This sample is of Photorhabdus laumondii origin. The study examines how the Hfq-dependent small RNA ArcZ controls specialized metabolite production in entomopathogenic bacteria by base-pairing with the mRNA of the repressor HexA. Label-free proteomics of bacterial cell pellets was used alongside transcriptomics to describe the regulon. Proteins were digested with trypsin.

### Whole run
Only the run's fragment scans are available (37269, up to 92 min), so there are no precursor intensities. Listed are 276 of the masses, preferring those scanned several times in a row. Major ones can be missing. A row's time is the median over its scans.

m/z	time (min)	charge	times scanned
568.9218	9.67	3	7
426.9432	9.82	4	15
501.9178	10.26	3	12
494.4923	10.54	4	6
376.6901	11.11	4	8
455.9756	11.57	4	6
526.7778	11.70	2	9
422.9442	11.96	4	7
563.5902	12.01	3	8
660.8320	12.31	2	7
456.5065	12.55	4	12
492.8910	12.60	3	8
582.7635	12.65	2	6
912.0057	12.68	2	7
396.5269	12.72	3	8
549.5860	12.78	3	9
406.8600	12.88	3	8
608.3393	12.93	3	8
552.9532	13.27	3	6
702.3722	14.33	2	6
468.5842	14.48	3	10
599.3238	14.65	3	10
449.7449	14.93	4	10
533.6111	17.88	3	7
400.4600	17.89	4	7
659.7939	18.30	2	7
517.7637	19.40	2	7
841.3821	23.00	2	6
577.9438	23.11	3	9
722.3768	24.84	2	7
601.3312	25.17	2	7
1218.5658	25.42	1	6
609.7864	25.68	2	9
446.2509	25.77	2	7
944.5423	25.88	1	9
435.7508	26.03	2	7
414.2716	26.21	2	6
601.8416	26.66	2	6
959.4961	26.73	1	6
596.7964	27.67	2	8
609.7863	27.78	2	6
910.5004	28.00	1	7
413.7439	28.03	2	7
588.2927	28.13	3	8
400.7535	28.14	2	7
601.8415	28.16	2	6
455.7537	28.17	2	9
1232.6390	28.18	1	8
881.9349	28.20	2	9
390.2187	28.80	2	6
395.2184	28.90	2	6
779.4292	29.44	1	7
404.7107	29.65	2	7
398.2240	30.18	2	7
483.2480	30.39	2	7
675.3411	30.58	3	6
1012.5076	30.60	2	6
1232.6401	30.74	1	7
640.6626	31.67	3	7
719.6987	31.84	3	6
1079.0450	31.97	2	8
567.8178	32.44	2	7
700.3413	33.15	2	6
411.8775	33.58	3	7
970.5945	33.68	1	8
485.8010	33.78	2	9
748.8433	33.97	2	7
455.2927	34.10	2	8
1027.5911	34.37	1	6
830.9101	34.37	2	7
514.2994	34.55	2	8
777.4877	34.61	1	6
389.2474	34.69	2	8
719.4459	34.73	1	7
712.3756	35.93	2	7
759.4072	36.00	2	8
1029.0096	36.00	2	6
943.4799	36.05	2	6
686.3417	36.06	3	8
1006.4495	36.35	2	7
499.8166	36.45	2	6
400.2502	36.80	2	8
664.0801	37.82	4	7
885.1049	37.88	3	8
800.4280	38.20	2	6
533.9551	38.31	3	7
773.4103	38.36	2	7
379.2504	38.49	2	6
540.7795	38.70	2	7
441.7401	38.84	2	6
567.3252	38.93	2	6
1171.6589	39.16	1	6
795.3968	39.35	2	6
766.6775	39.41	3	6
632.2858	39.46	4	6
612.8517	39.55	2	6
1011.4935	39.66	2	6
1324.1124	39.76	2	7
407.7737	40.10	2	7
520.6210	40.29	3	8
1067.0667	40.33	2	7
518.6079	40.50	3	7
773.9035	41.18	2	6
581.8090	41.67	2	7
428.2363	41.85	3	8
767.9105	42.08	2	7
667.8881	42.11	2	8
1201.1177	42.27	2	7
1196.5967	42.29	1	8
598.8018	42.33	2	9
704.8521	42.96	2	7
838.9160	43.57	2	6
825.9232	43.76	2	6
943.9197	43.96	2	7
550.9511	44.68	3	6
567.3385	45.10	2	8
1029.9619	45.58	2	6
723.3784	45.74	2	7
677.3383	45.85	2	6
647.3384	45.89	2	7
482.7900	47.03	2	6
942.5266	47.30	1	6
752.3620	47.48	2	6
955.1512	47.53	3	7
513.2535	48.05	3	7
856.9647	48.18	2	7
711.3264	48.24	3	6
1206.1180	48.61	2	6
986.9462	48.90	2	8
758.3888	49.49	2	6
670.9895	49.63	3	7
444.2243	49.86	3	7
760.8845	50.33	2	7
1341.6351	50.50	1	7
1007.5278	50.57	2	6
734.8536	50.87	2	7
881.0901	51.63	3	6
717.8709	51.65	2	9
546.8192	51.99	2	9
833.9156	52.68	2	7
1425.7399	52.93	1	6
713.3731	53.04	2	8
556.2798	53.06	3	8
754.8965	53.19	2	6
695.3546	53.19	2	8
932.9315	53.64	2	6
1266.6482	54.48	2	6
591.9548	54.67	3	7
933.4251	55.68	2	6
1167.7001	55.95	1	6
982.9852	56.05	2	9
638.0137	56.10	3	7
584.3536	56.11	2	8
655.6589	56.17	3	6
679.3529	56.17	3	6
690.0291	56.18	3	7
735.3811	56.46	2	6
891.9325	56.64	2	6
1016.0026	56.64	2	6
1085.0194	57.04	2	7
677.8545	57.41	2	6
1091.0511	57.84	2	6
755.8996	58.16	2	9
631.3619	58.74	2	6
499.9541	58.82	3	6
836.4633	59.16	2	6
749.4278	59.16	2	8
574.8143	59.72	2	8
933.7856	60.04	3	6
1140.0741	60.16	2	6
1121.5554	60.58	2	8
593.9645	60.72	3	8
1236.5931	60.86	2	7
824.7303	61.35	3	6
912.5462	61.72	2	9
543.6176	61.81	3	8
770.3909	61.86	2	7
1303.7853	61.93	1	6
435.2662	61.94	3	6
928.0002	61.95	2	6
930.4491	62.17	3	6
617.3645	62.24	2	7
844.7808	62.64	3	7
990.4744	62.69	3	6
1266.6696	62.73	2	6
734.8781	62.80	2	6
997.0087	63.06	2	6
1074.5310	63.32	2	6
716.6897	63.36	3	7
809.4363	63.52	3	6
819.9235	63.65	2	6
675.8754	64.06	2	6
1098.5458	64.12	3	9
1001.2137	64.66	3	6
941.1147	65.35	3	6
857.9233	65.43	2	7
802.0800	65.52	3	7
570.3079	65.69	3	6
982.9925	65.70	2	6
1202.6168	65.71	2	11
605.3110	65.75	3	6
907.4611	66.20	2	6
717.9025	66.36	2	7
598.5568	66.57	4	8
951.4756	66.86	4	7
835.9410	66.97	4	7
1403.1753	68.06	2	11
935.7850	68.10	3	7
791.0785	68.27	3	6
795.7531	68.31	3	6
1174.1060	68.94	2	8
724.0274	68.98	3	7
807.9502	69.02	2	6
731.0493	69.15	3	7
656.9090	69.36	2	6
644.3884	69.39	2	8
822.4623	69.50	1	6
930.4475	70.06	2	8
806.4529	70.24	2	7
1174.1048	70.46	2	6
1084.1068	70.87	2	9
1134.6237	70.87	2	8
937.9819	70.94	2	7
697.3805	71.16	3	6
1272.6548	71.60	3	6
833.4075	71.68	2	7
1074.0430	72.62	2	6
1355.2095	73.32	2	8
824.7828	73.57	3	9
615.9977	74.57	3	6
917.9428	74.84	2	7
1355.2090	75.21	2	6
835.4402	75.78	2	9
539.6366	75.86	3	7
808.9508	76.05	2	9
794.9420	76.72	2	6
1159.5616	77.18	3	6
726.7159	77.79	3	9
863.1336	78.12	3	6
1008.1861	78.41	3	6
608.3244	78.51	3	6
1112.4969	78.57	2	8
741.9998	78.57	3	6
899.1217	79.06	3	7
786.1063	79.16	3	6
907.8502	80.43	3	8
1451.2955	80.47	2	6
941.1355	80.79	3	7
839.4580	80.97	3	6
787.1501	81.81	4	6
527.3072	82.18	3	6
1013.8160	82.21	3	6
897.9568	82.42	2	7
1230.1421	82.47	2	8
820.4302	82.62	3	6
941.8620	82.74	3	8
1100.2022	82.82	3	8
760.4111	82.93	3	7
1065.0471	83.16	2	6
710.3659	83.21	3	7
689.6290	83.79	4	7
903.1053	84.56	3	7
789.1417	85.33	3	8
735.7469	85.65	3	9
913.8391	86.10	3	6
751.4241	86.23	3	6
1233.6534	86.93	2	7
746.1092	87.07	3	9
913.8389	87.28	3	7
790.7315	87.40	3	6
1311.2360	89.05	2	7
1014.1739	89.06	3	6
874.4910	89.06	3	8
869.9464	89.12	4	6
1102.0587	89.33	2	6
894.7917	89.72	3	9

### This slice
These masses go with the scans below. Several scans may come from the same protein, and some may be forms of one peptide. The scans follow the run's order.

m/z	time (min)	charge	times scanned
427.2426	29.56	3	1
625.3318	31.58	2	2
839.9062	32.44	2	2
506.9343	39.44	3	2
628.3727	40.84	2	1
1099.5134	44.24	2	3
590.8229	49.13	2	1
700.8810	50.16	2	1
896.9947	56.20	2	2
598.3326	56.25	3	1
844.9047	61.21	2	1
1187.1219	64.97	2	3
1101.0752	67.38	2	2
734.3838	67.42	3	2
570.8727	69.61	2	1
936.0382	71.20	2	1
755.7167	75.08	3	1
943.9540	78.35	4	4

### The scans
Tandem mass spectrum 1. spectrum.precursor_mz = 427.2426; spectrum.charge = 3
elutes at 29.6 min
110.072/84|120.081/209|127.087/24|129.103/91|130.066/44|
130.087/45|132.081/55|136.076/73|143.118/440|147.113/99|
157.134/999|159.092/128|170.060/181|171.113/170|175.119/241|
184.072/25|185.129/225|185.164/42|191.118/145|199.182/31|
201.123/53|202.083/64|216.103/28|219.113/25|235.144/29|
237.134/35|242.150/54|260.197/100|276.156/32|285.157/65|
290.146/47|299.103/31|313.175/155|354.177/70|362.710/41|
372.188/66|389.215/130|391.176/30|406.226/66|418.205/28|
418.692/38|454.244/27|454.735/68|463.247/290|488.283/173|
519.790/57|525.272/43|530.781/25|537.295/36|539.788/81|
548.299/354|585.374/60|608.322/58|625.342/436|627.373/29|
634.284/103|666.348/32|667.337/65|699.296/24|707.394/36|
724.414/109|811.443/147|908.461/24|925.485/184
Peaks accounted for: a2 = 157.134, internal-LG-CO = 143.118, y5 = 625.342, y10^2+ = 548.299, y8^2+ = 463.247, y1 = 175.119, b2 = 185.129, y8 = 925.485, y4 = 488.283, internal-LG = 171.113, y5^2+ = 313.175, y7 = 811.443, y3 = 389.215, y6 = 724.414, imm H = 110.072, y10-NH3^2+ = 539.788, y8-NH3^2+ = 454.735, y3-NH3 = 372.188, y7^2+ = 406.226, internal-GIN = 285.157, internal-NS = 202.083, y5-NH3 = 608.322, y9^2+ = 519.790, b3 = 242.150, y2 = 290.146, y6^2+ = 362.710, internal-VH = 237.134, y8-H2O^2+ = 454.244, internal-NS-H2O = 184.072, y8-NH3 = 908.461
Putative peptide: ALGINSVHVVDR 99%
From: Glucose-1-phosphatase (yihX, A0A6L9JLJ4)

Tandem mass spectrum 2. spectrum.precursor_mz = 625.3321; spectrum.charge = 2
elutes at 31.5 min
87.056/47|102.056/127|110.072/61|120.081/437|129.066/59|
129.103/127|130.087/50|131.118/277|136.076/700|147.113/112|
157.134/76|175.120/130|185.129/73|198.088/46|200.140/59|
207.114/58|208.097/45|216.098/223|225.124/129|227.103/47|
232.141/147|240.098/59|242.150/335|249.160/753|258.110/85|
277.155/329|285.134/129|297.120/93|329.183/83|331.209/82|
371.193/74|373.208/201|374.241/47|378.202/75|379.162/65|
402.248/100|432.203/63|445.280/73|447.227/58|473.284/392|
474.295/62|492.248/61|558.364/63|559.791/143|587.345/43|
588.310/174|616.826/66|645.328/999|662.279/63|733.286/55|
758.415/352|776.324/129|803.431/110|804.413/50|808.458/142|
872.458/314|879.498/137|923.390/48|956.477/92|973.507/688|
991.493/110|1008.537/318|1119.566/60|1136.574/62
Peaks accounted for: y7 = 645.328, a2 = 249.160, imm Y = 136.076, y10 = 973.507, y5 = 473.284, y8 = 758.415, internal-AAV = 242.150, b2 = 277.155, y9 = 872.458, internal-TN = 216.098, y6 = 588.310, y2 = 232.141, y11-H2O^2+ = 559.791, y1 = 175.120, y4 = 402.248, y10-NH3 = 956.477, internal-DAA = 258.110, internal-TNL = 329.183, y3 = 331.209, b3 = 378.202, y8-NH3^2+ = 371.193, precursor-NH3^2+ = 616.826, internal-YTN = 379.162, y11 = 1136.574, y5 isotope = 474.295, b4 = 492.248, imm N = 87.056, internal-TN-H2O = 198.088
Putative peptide: LYTNLGDAAVGR 99%
From: Ribose-phosphate pyrophosphokinase (prs, Q7N590)
Likely also present: FHFEGDESFNC[Carbamidomethyl]EPEK [z=3] - y1 = 147.113, b2 = 285.134, y3 = 373.208, b3 = 432.203, y5 = 662.279, b6 = 733.286, y6 = 776.324, y7 = 923.390

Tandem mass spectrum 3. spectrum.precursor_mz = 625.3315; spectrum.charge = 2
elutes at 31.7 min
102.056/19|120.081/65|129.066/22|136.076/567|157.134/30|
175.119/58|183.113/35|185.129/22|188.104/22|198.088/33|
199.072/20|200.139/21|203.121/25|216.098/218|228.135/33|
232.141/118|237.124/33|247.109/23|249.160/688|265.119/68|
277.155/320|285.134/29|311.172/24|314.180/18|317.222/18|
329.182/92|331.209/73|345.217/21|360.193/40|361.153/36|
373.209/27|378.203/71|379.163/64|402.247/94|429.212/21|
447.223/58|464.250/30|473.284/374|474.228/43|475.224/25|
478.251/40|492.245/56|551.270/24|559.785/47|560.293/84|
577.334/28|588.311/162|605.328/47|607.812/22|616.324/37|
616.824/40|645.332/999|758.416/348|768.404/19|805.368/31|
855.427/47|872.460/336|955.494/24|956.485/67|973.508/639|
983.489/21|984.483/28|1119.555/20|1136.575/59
The same precursor as scan 2 and at about the same time. Recurring here: scan 2's y4, y5, y6, y7, y8, y9, y10 and y11.
Peaks accounted for: y7 = 645.332, a2 = 249.160, y10 = 973.508, imm Y = 136.076, y5 = 473.284, y8 = 758.416, y9 = 872.460, b2 = 277.155, internal-TN = 216.098, y6 = 588.311, y2 = 232.141, y4 = 402.247, internal-TNL = 329.182, y3 = 331.209, b3 = 378.203, internal-YT = 265.119, y10-NH3 = 956.485, internal-YTN = 379.163, y11 = 1136.575, y1 = 175.119, b4 = 492.245, y11-H2O^2+ = 559.785, b5 = 605.328, y9-NH3 = 855.427, precursor-NH3^2+ = 616.824, b3-H2O = 360.193, y10-H2O^2+ = 478.251, precursor-H2O^2+ = 616.324, internal-YTN-H2O = 361.153, internal-NL = 228.135, internal-TN-H2O = 198.088, internal-YT-CO = 237.124, a4 = 464.250, a5 = 577.334, b4-NH3 = 475.224, internal-TNL-H2O = 311.172, y10-H2O = 955.494, internal-YT-H2O = 247.109, internal-TN-CO = 188.104, internal-NL-CO = 200.139, y3-NH3 = 314.180
Putative peptide: LYTNLGDAAVGR 99%
From: Ribose-phosphate pyrophosphokinase (prs, Q7N590)

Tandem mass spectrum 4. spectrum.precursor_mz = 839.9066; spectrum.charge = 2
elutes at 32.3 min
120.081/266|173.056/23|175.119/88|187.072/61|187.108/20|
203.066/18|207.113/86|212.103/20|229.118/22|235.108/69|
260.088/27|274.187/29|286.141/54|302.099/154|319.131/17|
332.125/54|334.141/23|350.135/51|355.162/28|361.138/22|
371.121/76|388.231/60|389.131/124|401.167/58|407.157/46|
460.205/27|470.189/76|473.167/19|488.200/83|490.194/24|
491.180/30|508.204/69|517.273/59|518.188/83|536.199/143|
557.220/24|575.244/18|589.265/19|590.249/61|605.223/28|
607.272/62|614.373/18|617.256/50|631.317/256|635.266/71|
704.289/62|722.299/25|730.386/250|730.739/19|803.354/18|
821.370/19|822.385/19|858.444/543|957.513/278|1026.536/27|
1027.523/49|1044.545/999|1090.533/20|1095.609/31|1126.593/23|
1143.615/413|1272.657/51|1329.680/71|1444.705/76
Peaks accounted for: y9 = 1044.545, y7 = 858.444, y10 = 1143.615, y8 = 957.513, imm F = 120.081, y5 = 631.317, y6 = 730.386, internal-DGE = 302.099, b5 = 536.199, internal-SDGE = 389.131, y1 = 175.119, a2 = 207.113, b5-H2O = 518.188, y13 = 1444.705, y12 = 1329.680, b6 = 635.266, a5 = 508.204, b2 = 235.108, b7-H2O = 704.289, a6 = 607.272, internal-GE = 187.072, y3 = 388.231, y4 = 517.273, internal-DGEV = 401.167, internal-GEV = 286.141, b3-H2O = 332.125, b3 = 350.135, y11 = 1272.657, b6-H2O = 617.256, y9-NH3 = 1027.523, b4 = 407.157, y2 = 274.187, internal-SDG = 260.088, y9-H2O = 1026.536, b7 = 722.299, y10-NH3 = 1126.593, internal-DG = 173.056, internal-EV = 229.118, internal-VS = 187.108, b8 = 821.370, b8 isotope = 822.385, internal-SD = 203.066, b8-H2O = 803.354
Putative peptide: FSDGEVSVQVNENVR 99%
From: Ribose-phosphate pyrophosphokinase (prs, Q7N590)

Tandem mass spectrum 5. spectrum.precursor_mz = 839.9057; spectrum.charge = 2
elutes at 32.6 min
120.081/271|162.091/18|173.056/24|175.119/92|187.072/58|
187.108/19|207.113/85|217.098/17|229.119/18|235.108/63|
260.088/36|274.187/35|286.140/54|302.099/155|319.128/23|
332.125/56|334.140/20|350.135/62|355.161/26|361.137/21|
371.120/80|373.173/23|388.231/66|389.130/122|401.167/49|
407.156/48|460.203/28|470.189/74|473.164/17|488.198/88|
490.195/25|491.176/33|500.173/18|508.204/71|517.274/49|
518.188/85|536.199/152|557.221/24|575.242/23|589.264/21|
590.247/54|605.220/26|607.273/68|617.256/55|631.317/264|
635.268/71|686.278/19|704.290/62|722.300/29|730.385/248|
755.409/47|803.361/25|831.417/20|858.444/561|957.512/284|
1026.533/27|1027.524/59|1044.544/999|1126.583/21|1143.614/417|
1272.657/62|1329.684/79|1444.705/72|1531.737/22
Same precursor as scan 4 and at about the same time. The peaks in common include scan 4's y6, y7, y8, y9, y10, y11, y12 and y13.
Peaks accounted for: y9 = 1044.544, y7 = 858.444, y10 = 1143.614, y8 = 957.512, imm F = 120.081, y5 = 631.317, y6 = 730.385, internal-DGE = 302.099, b5 = 536.199, internal-SDGE = 389.130, y1 = 175.119, b5-H2O = 518.188, a2 = 207.113, y12 = 1329.684, y13 = 1444.705, a5 = 508.204, b6 = 635.268, a6 = 607.273, y3 = 388.231, b2 = 235.108, y11 = 1272.657, b3 = 350.135, b7-H2O = 704.290, y9-NH3 = 1027.524, internal-GE = 187.072, b3-H2O = 332.125, b6-H2O = 617.256, internal-GEV = 286.140, y4 = 517.274, internal-DGEV = 401.167, b4 = 407.156, internal-SDG = 260.088, y2 = 274.187, b7 = 722.300, y9-H2O = 1026.533, b8-H2O = 803.361, internal-DG = 173.056, internal-GEVS = 373.173, y14 = 1531.737, y10-NH3 = 1126.583, internal-VS = 187.108, internal-EV = 229.119, b2-H2O = 217.098
Putative peptide: FSDGEVSVQVNENVR 99%
From: Ribose-phosphate pyrophosphokinase (prs, Q7N590)

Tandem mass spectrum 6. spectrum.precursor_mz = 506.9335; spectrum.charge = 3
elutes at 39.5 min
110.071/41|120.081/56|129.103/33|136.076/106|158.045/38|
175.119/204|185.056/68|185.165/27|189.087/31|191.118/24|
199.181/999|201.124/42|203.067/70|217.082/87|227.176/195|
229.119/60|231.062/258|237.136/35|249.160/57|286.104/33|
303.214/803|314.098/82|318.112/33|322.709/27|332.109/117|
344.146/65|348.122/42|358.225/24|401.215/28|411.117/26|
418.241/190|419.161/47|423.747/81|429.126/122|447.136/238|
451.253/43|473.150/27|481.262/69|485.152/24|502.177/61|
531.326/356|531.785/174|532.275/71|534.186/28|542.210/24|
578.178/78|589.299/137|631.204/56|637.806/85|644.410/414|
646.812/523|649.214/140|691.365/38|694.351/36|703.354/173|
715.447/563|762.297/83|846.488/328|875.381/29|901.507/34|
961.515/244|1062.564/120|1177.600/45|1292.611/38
Peaks accounted for: no assignments
Putative peptide: unknown

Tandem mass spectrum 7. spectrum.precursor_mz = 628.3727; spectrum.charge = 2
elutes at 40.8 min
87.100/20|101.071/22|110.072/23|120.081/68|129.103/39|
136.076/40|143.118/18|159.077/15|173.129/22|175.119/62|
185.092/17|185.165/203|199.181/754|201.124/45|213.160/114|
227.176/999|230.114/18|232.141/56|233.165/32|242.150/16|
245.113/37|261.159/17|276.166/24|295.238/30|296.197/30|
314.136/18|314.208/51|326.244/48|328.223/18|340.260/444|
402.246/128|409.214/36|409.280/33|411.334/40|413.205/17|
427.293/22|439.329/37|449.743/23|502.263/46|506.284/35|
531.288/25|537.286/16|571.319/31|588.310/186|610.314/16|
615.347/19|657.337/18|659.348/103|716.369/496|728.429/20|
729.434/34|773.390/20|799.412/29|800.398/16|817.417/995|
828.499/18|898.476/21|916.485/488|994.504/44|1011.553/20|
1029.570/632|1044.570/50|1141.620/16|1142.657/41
Peaks accounted for: b2 = 227.176, y9 = 817.417, a2 = 199.181, y11 = 1029.570, y8 = 716.369, y10 = 916.485, b3 = 340.260, internal-LV-CO = 185.165, y6 = 588.310, y4 = 402.246, internal-LV = 213.160, y7 = 659.348, y1 = 175.119, y2 = 232.141, internal-LVT = 314.208, internal-ILV = 326.244, internal-VT = 201.124, y12 = 1142.657, a4 = 411.334, b4 = 439.329, y9^2+ = 409.214, y11-H2O^2+ = 506.284, internal-LVT-H2O = 296.197, y9-H2O = 799.412, y5 = 531.288, y10-H2O^2+ = 449.743, internal-ILVT = 427.293, internal-VT-CO = 173.129, y10-H2O = 898.476, y11-H2O = 1011.553, internal-TGA = 230.114, y9-NH3 = 800.398, internal-TG = 159.077
Putative peptide: IILVTGAGEGIGR 99%
From: YciK family oxidoreductase (GPY51_23770, A0A6L9JY17)

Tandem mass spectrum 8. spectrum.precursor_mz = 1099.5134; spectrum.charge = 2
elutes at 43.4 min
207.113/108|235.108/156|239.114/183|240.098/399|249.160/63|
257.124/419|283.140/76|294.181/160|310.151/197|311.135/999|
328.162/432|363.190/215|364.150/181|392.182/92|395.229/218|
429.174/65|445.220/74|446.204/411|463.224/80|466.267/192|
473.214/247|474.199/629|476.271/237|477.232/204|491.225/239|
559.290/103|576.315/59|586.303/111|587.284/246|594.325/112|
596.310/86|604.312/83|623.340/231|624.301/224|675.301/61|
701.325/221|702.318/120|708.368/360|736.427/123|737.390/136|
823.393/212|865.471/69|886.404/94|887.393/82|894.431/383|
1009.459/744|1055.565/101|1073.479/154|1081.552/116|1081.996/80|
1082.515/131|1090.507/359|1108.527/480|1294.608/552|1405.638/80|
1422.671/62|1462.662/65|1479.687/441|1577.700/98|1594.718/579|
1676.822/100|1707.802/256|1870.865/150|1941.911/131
Peaks accounted for: no assignments
Putative peptide: no reliable match

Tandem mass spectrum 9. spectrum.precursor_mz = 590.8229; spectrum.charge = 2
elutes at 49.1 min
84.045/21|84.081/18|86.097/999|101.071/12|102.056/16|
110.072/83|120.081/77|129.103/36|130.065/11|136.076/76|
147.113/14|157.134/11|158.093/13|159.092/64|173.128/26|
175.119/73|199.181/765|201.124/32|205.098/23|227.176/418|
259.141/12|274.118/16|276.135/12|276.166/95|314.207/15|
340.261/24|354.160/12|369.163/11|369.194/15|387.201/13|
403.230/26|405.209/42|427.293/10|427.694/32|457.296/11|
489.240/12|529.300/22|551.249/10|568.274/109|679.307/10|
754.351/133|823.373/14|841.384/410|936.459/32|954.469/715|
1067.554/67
Peaks accounted for: imm L/I = 86.097, a2 = 199.181, y7 = 954.469, b2 = 227.176, y6 = 841.384, y5 = 754.351, y4 = 568.274, y2 = 276.166, imm Y = 136.076, y1 = 175.119, y8 = 1067.554, imm W = 159.092, y3 = 405.209, y7-H2O = 936.459, internal-LS = 201.124, internal-LS-CO = 173.128, b3 = 340.261, imm E-H2O = 84.045, imm E = 102.056, internal-SW = 274.118, internal-ILS = 314.207, y6-H2O = 823.373, y1-NH3 = 158.093, y3-H2O = 387.201, y2-NH3 = 259.141, y5-NH3^2+ = 369.163, y4-NH3 = 551.249, b4 = 427.293
Putative peptide: IILSWYETR 99%
From: Ribonuclease 3 (rnc, Q7N1X5)

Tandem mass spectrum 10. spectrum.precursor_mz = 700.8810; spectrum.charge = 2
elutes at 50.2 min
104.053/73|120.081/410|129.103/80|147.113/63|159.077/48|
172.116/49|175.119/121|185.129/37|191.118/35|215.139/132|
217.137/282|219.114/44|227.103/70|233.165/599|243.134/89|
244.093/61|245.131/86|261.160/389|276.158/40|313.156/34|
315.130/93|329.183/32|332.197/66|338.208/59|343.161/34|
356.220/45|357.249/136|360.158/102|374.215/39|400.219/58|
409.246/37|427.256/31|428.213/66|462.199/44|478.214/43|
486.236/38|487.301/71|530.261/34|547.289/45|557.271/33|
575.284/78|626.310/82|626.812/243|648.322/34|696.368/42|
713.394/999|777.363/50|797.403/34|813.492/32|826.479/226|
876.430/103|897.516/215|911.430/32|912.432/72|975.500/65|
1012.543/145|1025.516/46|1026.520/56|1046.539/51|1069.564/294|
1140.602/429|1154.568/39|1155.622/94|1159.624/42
Peaks accounted for: y6 = 713.394, a2 = 233.165, y11 = 1140.602, imm F = 120.081, b2 = 261.160, y10 = 1069.564, y7 = 826.479, y8 = 897.516, y9 = 1012.543, internal-EL-CO = 215.139, y1 = 175.119, internal-AGN[Deamidated]A = 315.130, internal-EL = 243.134, b6 = 575.284, y4 = 487.301, internal-PE = 227.103, b3 = 332.197, internal-AGN[Deamidated] = 244.093, a6 = 547.289, internal-FA = 219.114, y6-NH3 = 696.368, y3 = 374.215, b5-H2O = 486.236, internal-AI = 185.129, internal-FA-CO = 191.118, b6-H2O = 557.271
Putative peptide: LFAGN[Deamidated]AIPELAQR 99%
From: Ribose-phosphate pyrophosphokinase (prs, Q7N590)

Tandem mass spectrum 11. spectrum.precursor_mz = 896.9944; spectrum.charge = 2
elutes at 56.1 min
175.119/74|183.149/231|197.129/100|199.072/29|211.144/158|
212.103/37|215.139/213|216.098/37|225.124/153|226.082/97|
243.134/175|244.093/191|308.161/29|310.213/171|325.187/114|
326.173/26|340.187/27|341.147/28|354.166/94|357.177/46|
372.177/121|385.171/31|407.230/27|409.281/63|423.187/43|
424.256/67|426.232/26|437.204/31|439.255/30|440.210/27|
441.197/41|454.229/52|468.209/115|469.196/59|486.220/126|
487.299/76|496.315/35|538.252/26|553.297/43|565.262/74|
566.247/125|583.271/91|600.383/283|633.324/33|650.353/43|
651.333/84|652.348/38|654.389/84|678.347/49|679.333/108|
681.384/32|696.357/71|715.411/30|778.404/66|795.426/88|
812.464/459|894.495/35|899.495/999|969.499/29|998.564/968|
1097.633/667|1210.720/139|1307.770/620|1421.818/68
Peaks accounted for: y9 = 899.495, y10 = 998.564, y11 = 1097.633, y13 = 1307.770, y8 = 812.464, y6 = 600.383, internal-PI-CO = 183.149, a2 = 215.139, internal-EN = 244.093, b2 = 243.134, internal-PIV = 310.213, internal-PI = 211.144, b2-H2O = 225.124, y12 = 1210.720, b4 = 486.220, b5-NH3 = 566.247, b3 = 372.177, b4-H2O = 468.209, internal-NPI = 325.187, b6-NH3 = 679.333, internal-EN-H2O = 226.082, b3-H2O = 354.166, b5 = 583.271, b7 = 795.426, y13^2+ = 654.389, y5 = 487.299, y1 = 175.119, b5-H2O = 565.262, b6 = 696.357, y14 = 1421.818, internal-NPIV = 424.256, b7-NH3 = 778.404, internal-PIVV = 409.281, b4-NH3 = 469.196, internal-LENP = 454.229, b6-H2O = 678.347, internal-LEN = 357.177, internal-EN-CO = 216.098, internal-NP = 212.103, internal-PIVVS = 496.315, b8 = 894.495, y7 = 715.411, internal-ENP = 341.147, internal-PDIGG = 440.210, internal-PDI = 326.173
Putative peptide: ELENPIVVSPDIGGVVR 99%
From: Ribose-phosphate pyrophosphokinase (prs, Q7N590)

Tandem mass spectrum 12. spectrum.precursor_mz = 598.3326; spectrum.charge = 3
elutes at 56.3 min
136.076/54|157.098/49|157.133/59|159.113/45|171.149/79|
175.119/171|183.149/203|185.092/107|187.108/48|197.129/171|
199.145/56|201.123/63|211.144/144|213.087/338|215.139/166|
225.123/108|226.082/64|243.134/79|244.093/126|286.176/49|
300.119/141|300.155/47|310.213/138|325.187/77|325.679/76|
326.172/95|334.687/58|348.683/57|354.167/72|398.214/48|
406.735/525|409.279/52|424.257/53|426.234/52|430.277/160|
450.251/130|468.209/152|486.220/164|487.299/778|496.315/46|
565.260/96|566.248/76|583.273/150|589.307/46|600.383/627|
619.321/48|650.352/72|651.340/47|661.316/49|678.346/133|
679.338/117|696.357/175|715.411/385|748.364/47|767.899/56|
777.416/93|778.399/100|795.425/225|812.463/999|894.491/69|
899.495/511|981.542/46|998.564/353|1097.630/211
The same neutral mass as scan 11, at another charge and at about the same time. Shared peaks include scan 11's y1, y5, y6, y7, y8, y9, y10 and y11.
Peaks accounted for: y8 = 812.463, y5 = 487.299, y6 = 600.383, y8^2+ = 406.735, y9 = 899.495, y7 = 715.411, y10 = 998.564, internal-PD = 213.087, b7 = 795.425, y11 = 1097.630, internal-PI-CO = 183.149, b6 = 696.357, y1 = 175.119, a2 = 215.139, b4 = 486.220, y4 = 430.277, b4-H2O = 468.209, b5 = 583.273, internal-PI = 211.144, internal-SPD = 300.119, internal-PIV = 310.213, b6-H2O = 678.346, y9^2+ = 450.251, internal-EN = 244.093, b6-H2O isotope = 679.338, b2-H2O = 225.123, internal-SP = 185.092, b7-NH3 = 778.399, b5-H2O = 565.260, internal-PDI = 326.172, b7-H2O = 777.416, b2 = 243.134, internal-VV-CO = 171.149, internal-NPI = 325.187, b5-NH3 = 566.248, b3-H2O = 354.167, b8 = 894.491, internal-EN-H2O = 226.082, internal-VV = 199.145, internal-NPIV = 424.257, internal-PIVV = 409.279, internal-VVS = 286.176, internal-GV = 157.098, internal-VS = 187.108, internal-PIVVS = 496.315, internal-VS-CO = 159.113
Putative peptide: ELENPIVVSPDIGGVVR 99%
From: Ribose-phosphate pyrophosphokinase (prs, Q7N590)

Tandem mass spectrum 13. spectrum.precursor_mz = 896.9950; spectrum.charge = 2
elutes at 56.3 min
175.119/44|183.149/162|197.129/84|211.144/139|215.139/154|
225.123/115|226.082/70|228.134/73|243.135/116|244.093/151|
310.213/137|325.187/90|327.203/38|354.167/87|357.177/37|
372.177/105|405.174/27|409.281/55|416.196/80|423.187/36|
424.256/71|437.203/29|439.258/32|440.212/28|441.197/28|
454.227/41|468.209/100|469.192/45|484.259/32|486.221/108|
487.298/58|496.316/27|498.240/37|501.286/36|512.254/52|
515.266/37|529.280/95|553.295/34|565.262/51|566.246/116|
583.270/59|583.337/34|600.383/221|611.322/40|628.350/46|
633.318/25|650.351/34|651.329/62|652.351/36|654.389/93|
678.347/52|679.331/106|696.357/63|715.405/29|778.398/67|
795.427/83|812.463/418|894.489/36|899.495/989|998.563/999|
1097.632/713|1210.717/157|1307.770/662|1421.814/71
Same neutral mass as scan 12, at another charge and at about the same time. The peaks in common include that scan's y1, y5, y6, y7, y8, y9, y10 and y11.
Peaks accounted for: y10 = 998.563, y9 = 899.495, y11 = 1097.632, y13 = 1307.770, y8 = 812.463, y6 = 600.383, internal-PI-CO = 183.149, y12 = 1210.717, a2 = 215.139, internal-EN = 244.093, internal-PI = 211.144, internal-PIV = 310.213, b5-NH3 = 566.246, b2 = 243.135, b2-H2O = 225.123, b4 = 486.221, b6-NH3 = 679.331, b3 = 372.177, b4-H2O = 468.209, y13^2+ = 654.389, internal-NPI = 325.187, b3-H2O = 354.167, b7 = 795.427, internal-IGG = 228.134, internal-NPIV = 424.256, y14 = 1421.814, internal-EN-H2O = 226.082, b7-NH3 = 778.398, b6 = 696.357, b5 = 583.270, y5 = 487.298, internal-PIVV = 409.281, b6-H2O = 678.347, b5-H2O = 565.262, b4-NH3 = 469.192, y1 = 175.119, internal-LENP = 454.227, internal-IGGV = 327.203, internal-LEN = 357.177, b8 = 894.489, y7 = 715.405, internal-PDIGG = 440.212, internal-PIVVS = 496.316
Putative peptide: ELENPIVVSPDIGGVVR 99%
From: Ribose-phosphate pyrophosphokinase (prs, Q7N590)

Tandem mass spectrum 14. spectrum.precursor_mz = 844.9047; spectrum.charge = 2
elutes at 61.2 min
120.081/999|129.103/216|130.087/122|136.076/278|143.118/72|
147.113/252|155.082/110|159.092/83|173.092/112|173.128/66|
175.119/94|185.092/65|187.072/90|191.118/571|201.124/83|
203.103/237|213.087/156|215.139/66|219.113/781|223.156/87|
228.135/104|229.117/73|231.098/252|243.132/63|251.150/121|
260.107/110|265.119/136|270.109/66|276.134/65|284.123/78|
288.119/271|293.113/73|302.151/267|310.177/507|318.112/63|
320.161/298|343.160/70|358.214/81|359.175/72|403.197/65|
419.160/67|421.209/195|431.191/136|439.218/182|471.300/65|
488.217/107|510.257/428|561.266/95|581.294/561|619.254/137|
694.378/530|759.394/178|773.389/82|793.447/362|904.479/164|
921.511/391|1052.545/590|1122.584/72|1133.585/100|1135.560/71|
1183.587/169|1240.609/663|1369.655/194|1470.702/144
Peaks accounted for: imm F = 120.081, b2 = 219.113, y11 = 1240.609, y9 = 1052.545, a2 = 191.118, y5 = 581.294, y6 = 694.378, y2 = 310.177, y4 = 510.257, y8 = 921.511, y7 = 793.447, b3 = 320.161, imm Y = 136.076, internal-TEG = 288.119, b3-H2O = 302.151, y1 = 147.113, internal-TE = 231.098, internal-TE-CO = 203.103, y1-H2O = 129.103, y3-H2O = 421.209, y12 = 1369.655, y3 = 439.218, y10 = 1183.587, y8-NH3 = 904.479, internal-TE-H2O = 213.087, y13 = 1470.702, b6-H2O = 619.254, internal-EY-CO = 265.119, b4-H2O = 431.191, y1-NH3 = 130.087, internal-AT = 173.092, internal-MQ = 260.107, internal-AT-H2O = 155.082, b5-H2O = 488.217, internal-QV = 228.135, internal-EG = 187.072, internal-EY = 293.113, internal-MQV = 359.175, internal-TEGM = 419.160, internal-TEG-H2O = 270.109, internal-EGM = 318.112
Putative peptide: FATEGMMQVLAAEYK 99%
From: YciK family oxidoreductase (GPY51_23770, A0A6L9JY17)

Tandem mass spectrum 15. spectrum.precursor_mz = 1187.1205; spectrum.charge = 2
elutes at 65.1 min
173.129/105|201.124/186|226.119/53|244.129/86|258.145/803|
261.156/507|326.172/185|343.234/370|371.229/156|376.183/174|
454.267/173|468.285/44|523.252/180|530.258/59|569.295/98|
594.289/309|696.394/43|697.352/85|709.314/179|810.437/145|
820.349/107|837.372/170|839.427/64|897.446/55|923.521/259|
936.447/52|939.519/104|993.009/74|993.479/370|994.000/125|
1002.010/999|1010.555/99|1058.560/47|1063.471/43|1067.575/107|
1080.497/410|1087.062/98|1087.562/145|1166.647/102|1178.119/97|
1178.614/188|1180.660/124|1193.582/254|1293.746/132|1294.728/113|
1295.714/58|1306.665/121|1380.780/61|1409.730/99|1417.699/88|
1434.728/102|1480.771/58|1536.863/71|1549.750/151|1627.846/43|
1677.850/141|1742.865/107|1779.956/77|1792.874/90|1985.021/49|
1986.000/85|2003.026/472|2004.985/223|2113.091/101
Peaks accounted for: no assignments
Putative peptide: not identified

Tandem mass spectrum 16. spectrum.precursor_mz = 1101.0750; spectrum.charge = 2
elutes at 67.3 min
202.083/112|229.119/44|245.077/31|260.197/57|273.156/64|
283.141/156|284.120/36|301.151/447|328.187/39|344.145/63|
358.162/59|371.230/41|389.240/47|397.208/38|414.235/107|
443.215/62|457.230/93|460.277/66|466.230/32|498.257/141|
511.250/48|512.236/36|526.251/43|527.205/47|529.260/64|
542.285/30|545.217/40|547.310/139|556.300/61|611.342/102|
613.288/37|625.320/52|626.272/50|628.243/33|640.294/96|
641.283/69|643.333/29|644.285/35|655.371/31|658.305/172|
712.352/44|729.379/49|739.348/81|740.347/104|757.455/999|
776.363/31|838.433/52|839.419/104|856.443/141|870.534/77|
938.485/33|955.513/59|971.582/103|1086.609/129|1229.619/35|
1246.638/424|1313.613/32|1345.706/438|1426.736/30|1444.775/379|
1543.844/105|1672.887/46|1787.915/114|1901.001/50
Peaks accounted for: y7 = 757.455, b3 = 301.151, y12 = 1345.706, y11 = 1246.638, y13 = 1444.775, b6 = 658.305, b3-H2O = 283.141, b8 = 856.443, internal-PLSAE = 498.257, y5 = 547.310, y10 = 1086.609, y16 = 1787.915, b2 = 202.083, b4 = 414.235, y14 = 1543.844, b8-NH3 = 839.419, b7-NH3 = 740.347, y9 = 971.582, internal-PLSAEI = 611.342, b6-H2O = 640.294, internal-VIDE = 457.230, y8 = 870.534, b6-NH3 = 641.283, y4 = 460.277, b5 = 529.260, a3 = 273.156, internal-DEV = 344.145, internal-DEVV = 443.215, internal-IDE = 358.162, b9 = 955.513, y2 = 260.197, b8-H2O = 838.433, y17 = 1901.001, b5-H2O = 511.250, y3 = 389.240, y15 = 1672.887, internal-ID = 229.119, y3-H2O = 371.230, internal-VID = 328.187, b4-NH3 = 397.208, b5-NH3 = 512.236, y11-NH3 = 1229.619, b9-NH3 = 938.485, b12-H2O = 1313.613, internal-DE = 245.077
Putative peptide: NSVIDEVVVC[Carbamidomethyl]DTIPLSAEIK 99%
From: Ribose-phosphate pyrophosphokinase (prs, Q7N590)

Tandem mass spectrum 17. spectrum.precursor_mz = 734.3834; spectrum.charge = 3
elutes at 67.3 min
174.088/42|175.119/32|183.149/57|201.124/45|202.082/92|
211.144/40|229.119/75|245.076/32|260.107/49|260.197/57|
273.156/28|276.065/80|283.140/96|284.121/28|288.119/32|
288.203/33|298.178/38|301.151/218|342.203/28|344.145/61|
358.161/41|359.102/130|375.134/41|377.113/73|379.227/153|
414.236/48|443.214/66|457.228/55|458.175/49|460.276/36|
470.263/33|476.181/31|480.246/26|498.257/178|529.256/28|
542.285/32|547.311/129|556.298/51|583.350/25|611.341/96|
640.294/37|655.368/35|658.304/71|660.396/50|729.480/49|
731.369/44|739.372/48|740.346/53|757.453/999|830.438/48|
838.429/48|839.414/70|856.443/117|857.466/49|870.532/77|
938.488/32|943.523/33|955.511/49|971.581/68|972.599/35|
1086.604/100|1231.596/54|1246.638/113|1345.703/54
The same neutral mass as scan 16, in a different charge state and at about the same time. Shared peaks include scan 16's y4, y5, y7, y8, y9, y10, y11 and y12.
Peaks accounted for: y7 = 757.453, b3 = 301.151, internal-PLSAE = 498.257, y7^2+ = 379.227, internal-C[Carbamidomethyl]DT-H2O = 359.102, y5 = 547.311, b8 = 856.443, y11 = 1246.638, y10 = 1086.604, internal-PLSAEI = 611.341, b3-H2O = 283.140, b2 = 202.082, internal-C[Carbamidomethyl]D = 276.065, y8 = 870.532, internal-ID = 229.119, internal-C[Carbamidomethyl]DT = 377.113, b6 = 658.304, b8-NH3 = 839.414, y9 = 971.581, internal-DEVV = 443.214, internal-DEV = 344.145, internal-IP-CO = 183.149, y2 = 260.197, internal-VIDE = 457.228, y12 = 1345.703, b7-NH3 = 740.346, y6 = 660.396, internal-VC[Carbamidomethyl] = 260.107, b9 = 955.511, b8-H2O = 838.429, b4 = 414.236, internal-LS = 201.124, a2 = 174.088, internal-IDE = 358.161, internal-VC[Carbamidomethyl]D = 375.134, internal-IP = 211.144, internal-PLS = 298.178, b6-H2O = 640.294, y4 = 460.276, y9 isotope = 972.599, internal-DE = 245.076, b9-NH3 = 938.488, internal-SAE = 288.119, internal-VC[Carbamidomethyl]DT = 476.181, a3 = 273.156, b3-NH3 = 284.121
Putative peptide: NSVIDEVVVC[Carbamidomethyl]DTIPLSAEIK 99%
From: Ribose-phosphate pyrophosphokinase (prs, Q7N590)

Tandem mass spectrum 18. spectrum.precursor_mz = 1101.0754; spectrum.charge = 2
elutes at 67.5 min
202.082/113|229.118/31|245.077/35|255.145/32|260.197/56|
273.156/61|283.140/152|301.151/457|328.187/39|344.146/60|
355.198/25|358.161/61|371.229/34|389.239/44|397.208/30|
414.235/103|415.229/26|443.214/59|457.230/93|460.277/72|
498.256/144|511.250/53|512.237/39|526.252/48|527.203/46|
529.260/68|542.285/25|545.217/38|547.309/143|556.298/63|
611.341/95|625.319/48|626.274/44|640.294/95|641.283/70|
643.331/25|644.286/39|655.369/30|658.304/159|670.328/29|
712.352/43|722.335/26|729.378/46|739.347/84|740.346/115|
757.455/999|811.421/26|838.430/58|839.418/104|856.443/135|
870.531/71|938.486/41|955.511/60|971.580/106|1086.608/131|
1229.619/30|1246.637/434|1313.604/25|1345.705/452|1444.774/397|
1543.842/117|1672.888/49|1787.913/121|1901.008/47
Same precursor as scan 16 and at about the same time. Recurring here: scan 16's y10, y11, y12, y13, y14, y15, y16 and y17.
Peaks accounted for: b3 = 301.151, y12 = 1345.705, y11 = 1246.637, y13 = 1444.774, b6 = 658.304, b3-H2O = 283.140, internal-PLSAE = 498.256, y5 = 547.309, b8 = 856.443, y10 = 1086.608, y16 = 1787.913, y14 = 1543.842, b7-NH3 = 740.346, b2 = 202.082, y9 = 971.580, b8-NH3 = 839.418, b4 = 414.235, internal-PLSAEI = 611.341, b6-H2O = 640.294, internal-VIDE = 457.230, y4 = 460.277, y8 = 870.531, b6-NH3 = 641.283, b5 = 529.260, a3 = 273.156, internal-IDE = 358.161, internal-DEV = 344.146, b9 = 955.511, internal-DEVV = 443.214, b8-H2O = 838.430, y2 = 260.197, b5-H2O = 511.250, y15 = 1672.888, y17 = 1901.008, y3 = 389.239, b9-NH3 = 938.486, b5-NH3 = 512.237, internal-VID = 328.187, internal-DE = 245.077, y3-H2O = 371.229, internal-ID = 229.118, b4-NH3 = 397.208, y11-NH3 = 1229.619, b12-H2O = 1313.604
Putative peptide: NSVIDEVVVC[Carbamidomethyl]DTIPLSAEIK 99%
From: Ribose-phosphate pyrophosphokinase (prs, Q7N590)

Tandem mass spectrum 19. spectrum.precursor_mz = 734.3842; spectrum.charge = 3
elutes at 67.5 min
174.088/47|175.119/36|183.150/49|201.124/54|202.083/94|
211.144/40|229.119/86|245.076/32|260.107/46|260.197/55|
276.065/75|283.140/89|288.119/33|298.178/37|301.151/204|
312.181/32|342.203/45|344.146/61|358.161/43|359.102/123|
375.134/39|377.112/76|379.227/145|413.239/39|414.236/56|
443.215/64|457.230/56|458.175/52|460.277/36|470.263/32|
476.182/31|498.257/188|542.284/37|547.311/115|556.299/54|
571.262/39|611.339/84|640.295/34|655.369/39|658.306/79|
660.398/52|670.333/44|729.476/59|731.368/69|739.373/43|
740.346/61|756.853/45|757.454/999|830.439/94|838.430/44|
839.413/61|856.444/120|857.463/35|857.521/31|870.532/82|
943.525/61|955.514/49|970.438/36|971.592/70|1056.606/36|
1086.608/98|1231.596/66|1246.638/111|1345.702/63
The same precursor as scan 17 and at about the same time. The peaks in common include that scan's y5, y6, y7, y7^2+, y8, y10, y11 and y12.
Peaks accounted for: y7 = 757.454, b3 = 301.151, internal-PLSAE = 498.257, y7^2+ = 379.227, internal-C[Carbamidomethyl]DT-H2O = 359.102, b8 = 856.444, y5 = 547.311, y11 = 1246.638, y10 = 1086.608, b2 = 202.083, b3-H2O = 283.140, internal-ID = 229.119, internal-PLSAEI = 611.339, y8 = 870.532, b6 = 658.306, internal-C[Carbamidomethyl]DT = 377.112, internal-C[Carbamidomethyl]D = 276.065, internal-DEVV = 443.215, y12 = 1345.702, b8-NH3 = 839.413, internal-DEV = 344.146, b7-NH3 = 740.346, b4 = 414.236, internal-VIDE = 457.230, y2 = 260.197, internal-LS = 201.124, y6 = 660.398, b9 = 955.514, internal-IP-CO = 183.150, a2 = 174.088, internal-VC[Carbamidomethyl] = 260.107, b8-H2O = 838.430, internal-IDE = 358.161, internal-IP = 211.144, internal-VC[Carbamidomethyl]D = 375.134, internal-PLS = 298.178, y4 = 460.277, b6-H2O = 640.295, internal-SAE = 288.119, internal-DE = 245.076, internal-VC[Carbamidomethyl]DT = 476.182
Putative peptide: NSVIDEVVVC[Carbamidomethyl]DTIPLSAEIK 99%
From: Ribose-phosphate pyrophosphokinase (prs, Q7N590)

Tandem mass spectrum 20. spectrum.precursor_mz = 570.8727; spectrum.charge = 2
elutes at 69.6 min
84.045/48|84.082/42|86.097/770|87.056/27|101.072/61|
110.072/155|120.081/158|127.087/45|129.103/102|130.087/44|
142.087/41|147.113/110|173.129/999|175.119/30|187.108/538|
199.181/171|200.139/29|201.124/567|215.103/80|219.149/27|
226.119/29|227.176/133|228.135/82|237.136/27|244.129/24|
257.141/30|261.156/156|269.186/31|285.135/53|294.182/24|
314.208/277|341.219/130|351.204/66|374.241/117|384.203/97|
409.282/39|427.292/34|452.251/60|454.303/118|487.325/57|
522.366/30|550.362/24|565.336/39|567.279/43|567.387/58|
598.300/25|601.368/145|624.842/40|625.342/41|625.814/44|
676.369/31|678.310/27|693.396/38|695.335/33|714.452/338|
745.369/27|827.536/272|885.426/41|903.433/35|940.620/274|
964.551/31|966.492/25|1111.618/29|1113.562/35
Peaks accounted for: a2 = 173.129, imm L/I = 86.097, b2 = 201.124, y6 = 714.452, b3 = 314.208, y8 = 940.620, y7 = 827.536, internal-IL-CO = 199.181, y2 = 261.156, y5 = 601.368, internal-IL = 227.176, internal-LLN = 341.219, internal-LLLN = 454.303, y3 = 374.241, y1 = 147.113, y1-H2O = 129.103, internal-LN = 228.135, y4 = 487.325, y1-NH3 = 130.087, imm K-NH3 = 84.082, b4-H2O = 409.282, b4 = 427.292, b5-H2O = 522.366, internal-LN-CO = 200.139, imm N = 87.056, y2-NH3 = 244.129
Putative peptide: SILLLNILNK 99%
From: Transcription antitermination protein RfaH (rfaH, A0A6L9JMW3)

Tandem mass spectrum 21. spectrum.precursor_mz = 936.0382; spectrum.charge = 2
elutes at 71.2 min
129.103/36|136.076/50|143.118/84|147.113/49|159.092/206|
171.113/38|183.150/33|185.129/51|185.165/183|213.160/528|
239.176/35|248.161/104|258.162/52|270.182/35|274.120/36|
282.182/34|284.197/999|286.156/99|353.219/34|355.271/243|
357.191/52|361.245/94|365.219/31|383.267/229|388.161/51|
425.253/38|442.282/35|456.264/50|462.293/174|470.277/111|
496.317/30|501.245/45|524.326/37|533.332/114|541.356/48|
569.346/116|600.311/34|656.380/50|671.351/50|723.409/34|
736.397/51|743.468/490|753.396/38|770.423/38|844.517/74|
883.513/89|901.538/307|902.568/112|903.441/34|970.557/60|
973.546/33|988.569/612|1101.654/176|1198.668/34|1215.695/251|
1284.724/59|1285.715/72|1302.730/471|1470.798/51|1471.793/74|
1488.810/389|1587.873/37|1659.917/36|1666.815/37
Peaks accounted for: b3 = 284.197, y10 = 988.569, b2 = 213.160, y7 = 743.468, y13 = 1302.730, y14 = 1488.810, y9 = 901.538, y12 = 1215.695, a4 = 355.271, b4 = 383.267, imm W = 159.092, a2 = 185.165, y11 = 1101.654, y4 = 462.293, b5 = 569.346, y5 = 533.332, internal-LAVW = 470.277, y2 = 248.161, internal-VW = 286.156, y3 = 361.245, b8 = 883.513, internal-AV-CO = 143.118, y14-NH3 = 1471.793, y8 = 844.517, y13-H2O isotope = 1285.715, y13-H2O = 1284.724, internal-VW-CO = 258.162, internal-AVW = 357.191, y14-NH3^2+ = 736.397, internal-WSN = 388.161, internal-LA = 185.129, y14-H2O = 1470.798, b6 = 656.380, y1 = 147.113, a5 = 541.356, internal-WSNL = 501.245, internal-AV = 171.113, b7-NH3 = 753.396, b7 = 770.423, y15 = 1587.873, y1-H2O = 129.103, internal-WS = 274.120, internal-PLA = 282.182, y12-NH3 = 1198.668, internal-PLATL = 496.317
Putative peptide: VLAVWSNLSGTPLATLTK 99%
From: Glucose-1-phosphatase (yihX, A0A6L9JLJ4)

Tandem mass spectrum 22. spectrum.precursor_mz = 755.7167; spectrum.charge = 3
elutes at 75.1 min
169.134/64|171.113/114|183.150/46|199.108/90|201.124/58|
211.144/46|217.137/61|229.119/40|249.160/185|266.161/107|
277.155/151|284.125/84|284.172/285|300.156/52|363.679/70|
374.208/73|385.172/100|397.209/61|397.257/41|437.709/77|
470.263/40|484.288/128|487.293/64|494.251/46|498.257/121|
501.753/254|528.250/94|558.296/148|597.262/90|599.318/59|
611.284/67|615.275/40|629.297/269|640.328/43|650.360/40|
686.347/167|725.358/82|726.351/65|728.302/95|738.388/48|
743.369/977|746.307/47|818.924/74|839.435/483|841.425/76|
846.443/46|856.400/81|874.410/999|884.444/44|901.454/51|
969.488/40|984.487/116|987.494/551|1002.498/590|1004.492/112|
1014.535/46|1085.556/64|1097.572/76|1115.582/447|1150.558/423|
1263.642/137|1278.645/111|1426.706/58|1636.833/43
Peaks accounted for: y8 = 874.410, y7 = 743.369, b9 = 1002.498, y9 = 987.494, b8 = 839.435, b10 = 1115.582, y10 = 1150.558, y2 = 284.172, b6 = 629.297, internal-LY-CO = 249.160, y6 = 686.347, internal-LY = 277.155, y11 = 1263.642, y4 = 484.288, b5 = 498.257, b9-H2O = 984.487, a2 = 171.113, b11 = 1278.645, y2-H2O = 266.161, b4 = 385.172, internal-PADIM = 528.250, b2 = 199.108, internal-PAD = 284.125, y7-H2O = 725.358, y8-H2O = 856.400, y8^2+ = 437.709, b10-H2O = 1097.572, y14^2+ = 818.924, internal-PLY = 374.208, y7-NH3^2+ = 363.679, b6-H2O = 611.284, b7 = 726.351, internal-PLYL = 487.293, internal-PADI = 397.209, y5 = 599.318, y12 = 1426.706, internal-SL = 201.124, internal-ADI = 300.156, y9^2+ = 494.251, internal-PL-CO = 183.150, internal-PL = 211.144, y15^2+ = 884.444, y14 = 1636.833, y3 = 397.257, internal-DI = 229.119, internal-PLYLY = 650.360, a5 = 470.263, y9-H2O = 969.488
Putative peptide: TPADIMPLYLYLMGSDSLHK 95%; else PTADIMPLYLYLMGSDSLHK 5%
From: YciK family oxidoreductase (GPY51_23770, A0A6L9JY17)

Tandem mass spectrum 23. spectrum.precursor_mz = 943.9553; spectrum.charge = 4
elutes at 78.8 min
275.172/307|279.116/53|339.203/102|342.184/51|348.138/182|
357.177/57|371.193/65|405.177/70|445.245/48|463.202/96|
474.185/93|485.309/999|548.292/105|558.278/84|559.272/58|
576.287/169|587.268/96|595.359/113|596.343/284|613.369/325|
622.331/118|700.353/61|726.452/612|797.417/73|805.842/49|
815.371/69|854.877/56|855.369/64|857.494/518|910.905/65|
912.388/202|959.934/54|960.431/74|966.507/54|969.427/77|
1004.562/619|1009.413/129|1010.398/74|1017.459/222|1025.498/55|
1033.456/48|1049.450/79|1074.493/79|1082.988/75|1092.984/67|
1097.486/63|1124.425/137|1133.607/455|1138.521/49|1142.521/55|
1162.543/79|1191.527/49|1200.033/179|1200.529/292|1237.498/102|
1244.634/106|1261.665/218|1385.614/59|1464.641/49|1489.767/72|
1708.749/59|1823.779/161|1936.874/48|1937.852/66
Peaks accounted for: no assignments
Putative peptide: unassigned

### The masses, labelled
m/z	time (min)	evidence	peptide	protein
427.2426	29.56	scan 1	ALGINSVHVVDR	yihX
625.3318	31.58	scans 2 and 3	LYTNLGDAAVGR	prs
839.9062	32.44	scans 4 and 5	FSDGEVSVQVNENVR	prs
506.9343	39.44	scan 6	no label	-
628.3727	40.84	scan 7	IILVTGAGEGIGR	YciK family oxidoreductase (A0A6L9JY17)
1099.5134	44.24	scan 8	no label	-
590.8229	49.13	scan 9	IILSWYETR	rnc
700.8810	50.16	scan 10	LFAGN[Deamidated]AIPELAQR	prs
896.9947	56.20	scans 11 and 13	ELENPIVVSPDIGGVVR	prs
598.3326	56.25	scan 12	ELENPIVVSPDIGGVVR	prs
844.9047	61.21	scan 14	FATEGMMQVLAAEYK	YciK family oxidoreductase (A0A6L9JY17)
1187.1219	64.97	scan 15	no label	-
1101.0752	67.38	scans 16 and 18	NSVIDEVVVC[Carbamidomethyl]DTIPLSAEIK	prs
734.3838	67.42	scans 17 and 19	NSVIDEVVVC[Carbamidomethyl]DTIPLSAEIK	prs
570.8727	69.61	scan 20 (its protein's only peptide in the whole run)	SILLLNILNK	rfaH (rests on one peptide)
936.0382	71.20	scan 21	VLAVWSNLSGTPLATLTK	yihX
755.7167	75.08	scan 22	TPADIMPLYLYLMGSDSLHK	YciK family oxidoreductase (A0A6L9JY17)
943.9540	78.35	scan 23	no label	-

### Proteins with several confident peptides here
- Scans 1 and 21: 2 peptides of Glucose-1-phosphatase (yihX, A0A6L9JLJ4). These scans cover residues 19-36 and 176-187 of its 208 residues.
- Scans 2, 3, 4, 5, 10, 11, 12, 13, 16, 17, 18 and 19: 5 peptides of Ribose-phosphate pyrophosphokinase (prs, Q7N590). These scans cover residues 6-18, 23-49, 160-176 and 263-282 of its 315 residues.
- Scans 7, 14 and 22: 3 peptides of YciK family oxidoreductase (GPY51_23770, A0A6L9JY17). These scans cover residues 15-27, 171-185 and 218-237 of its 254 residues.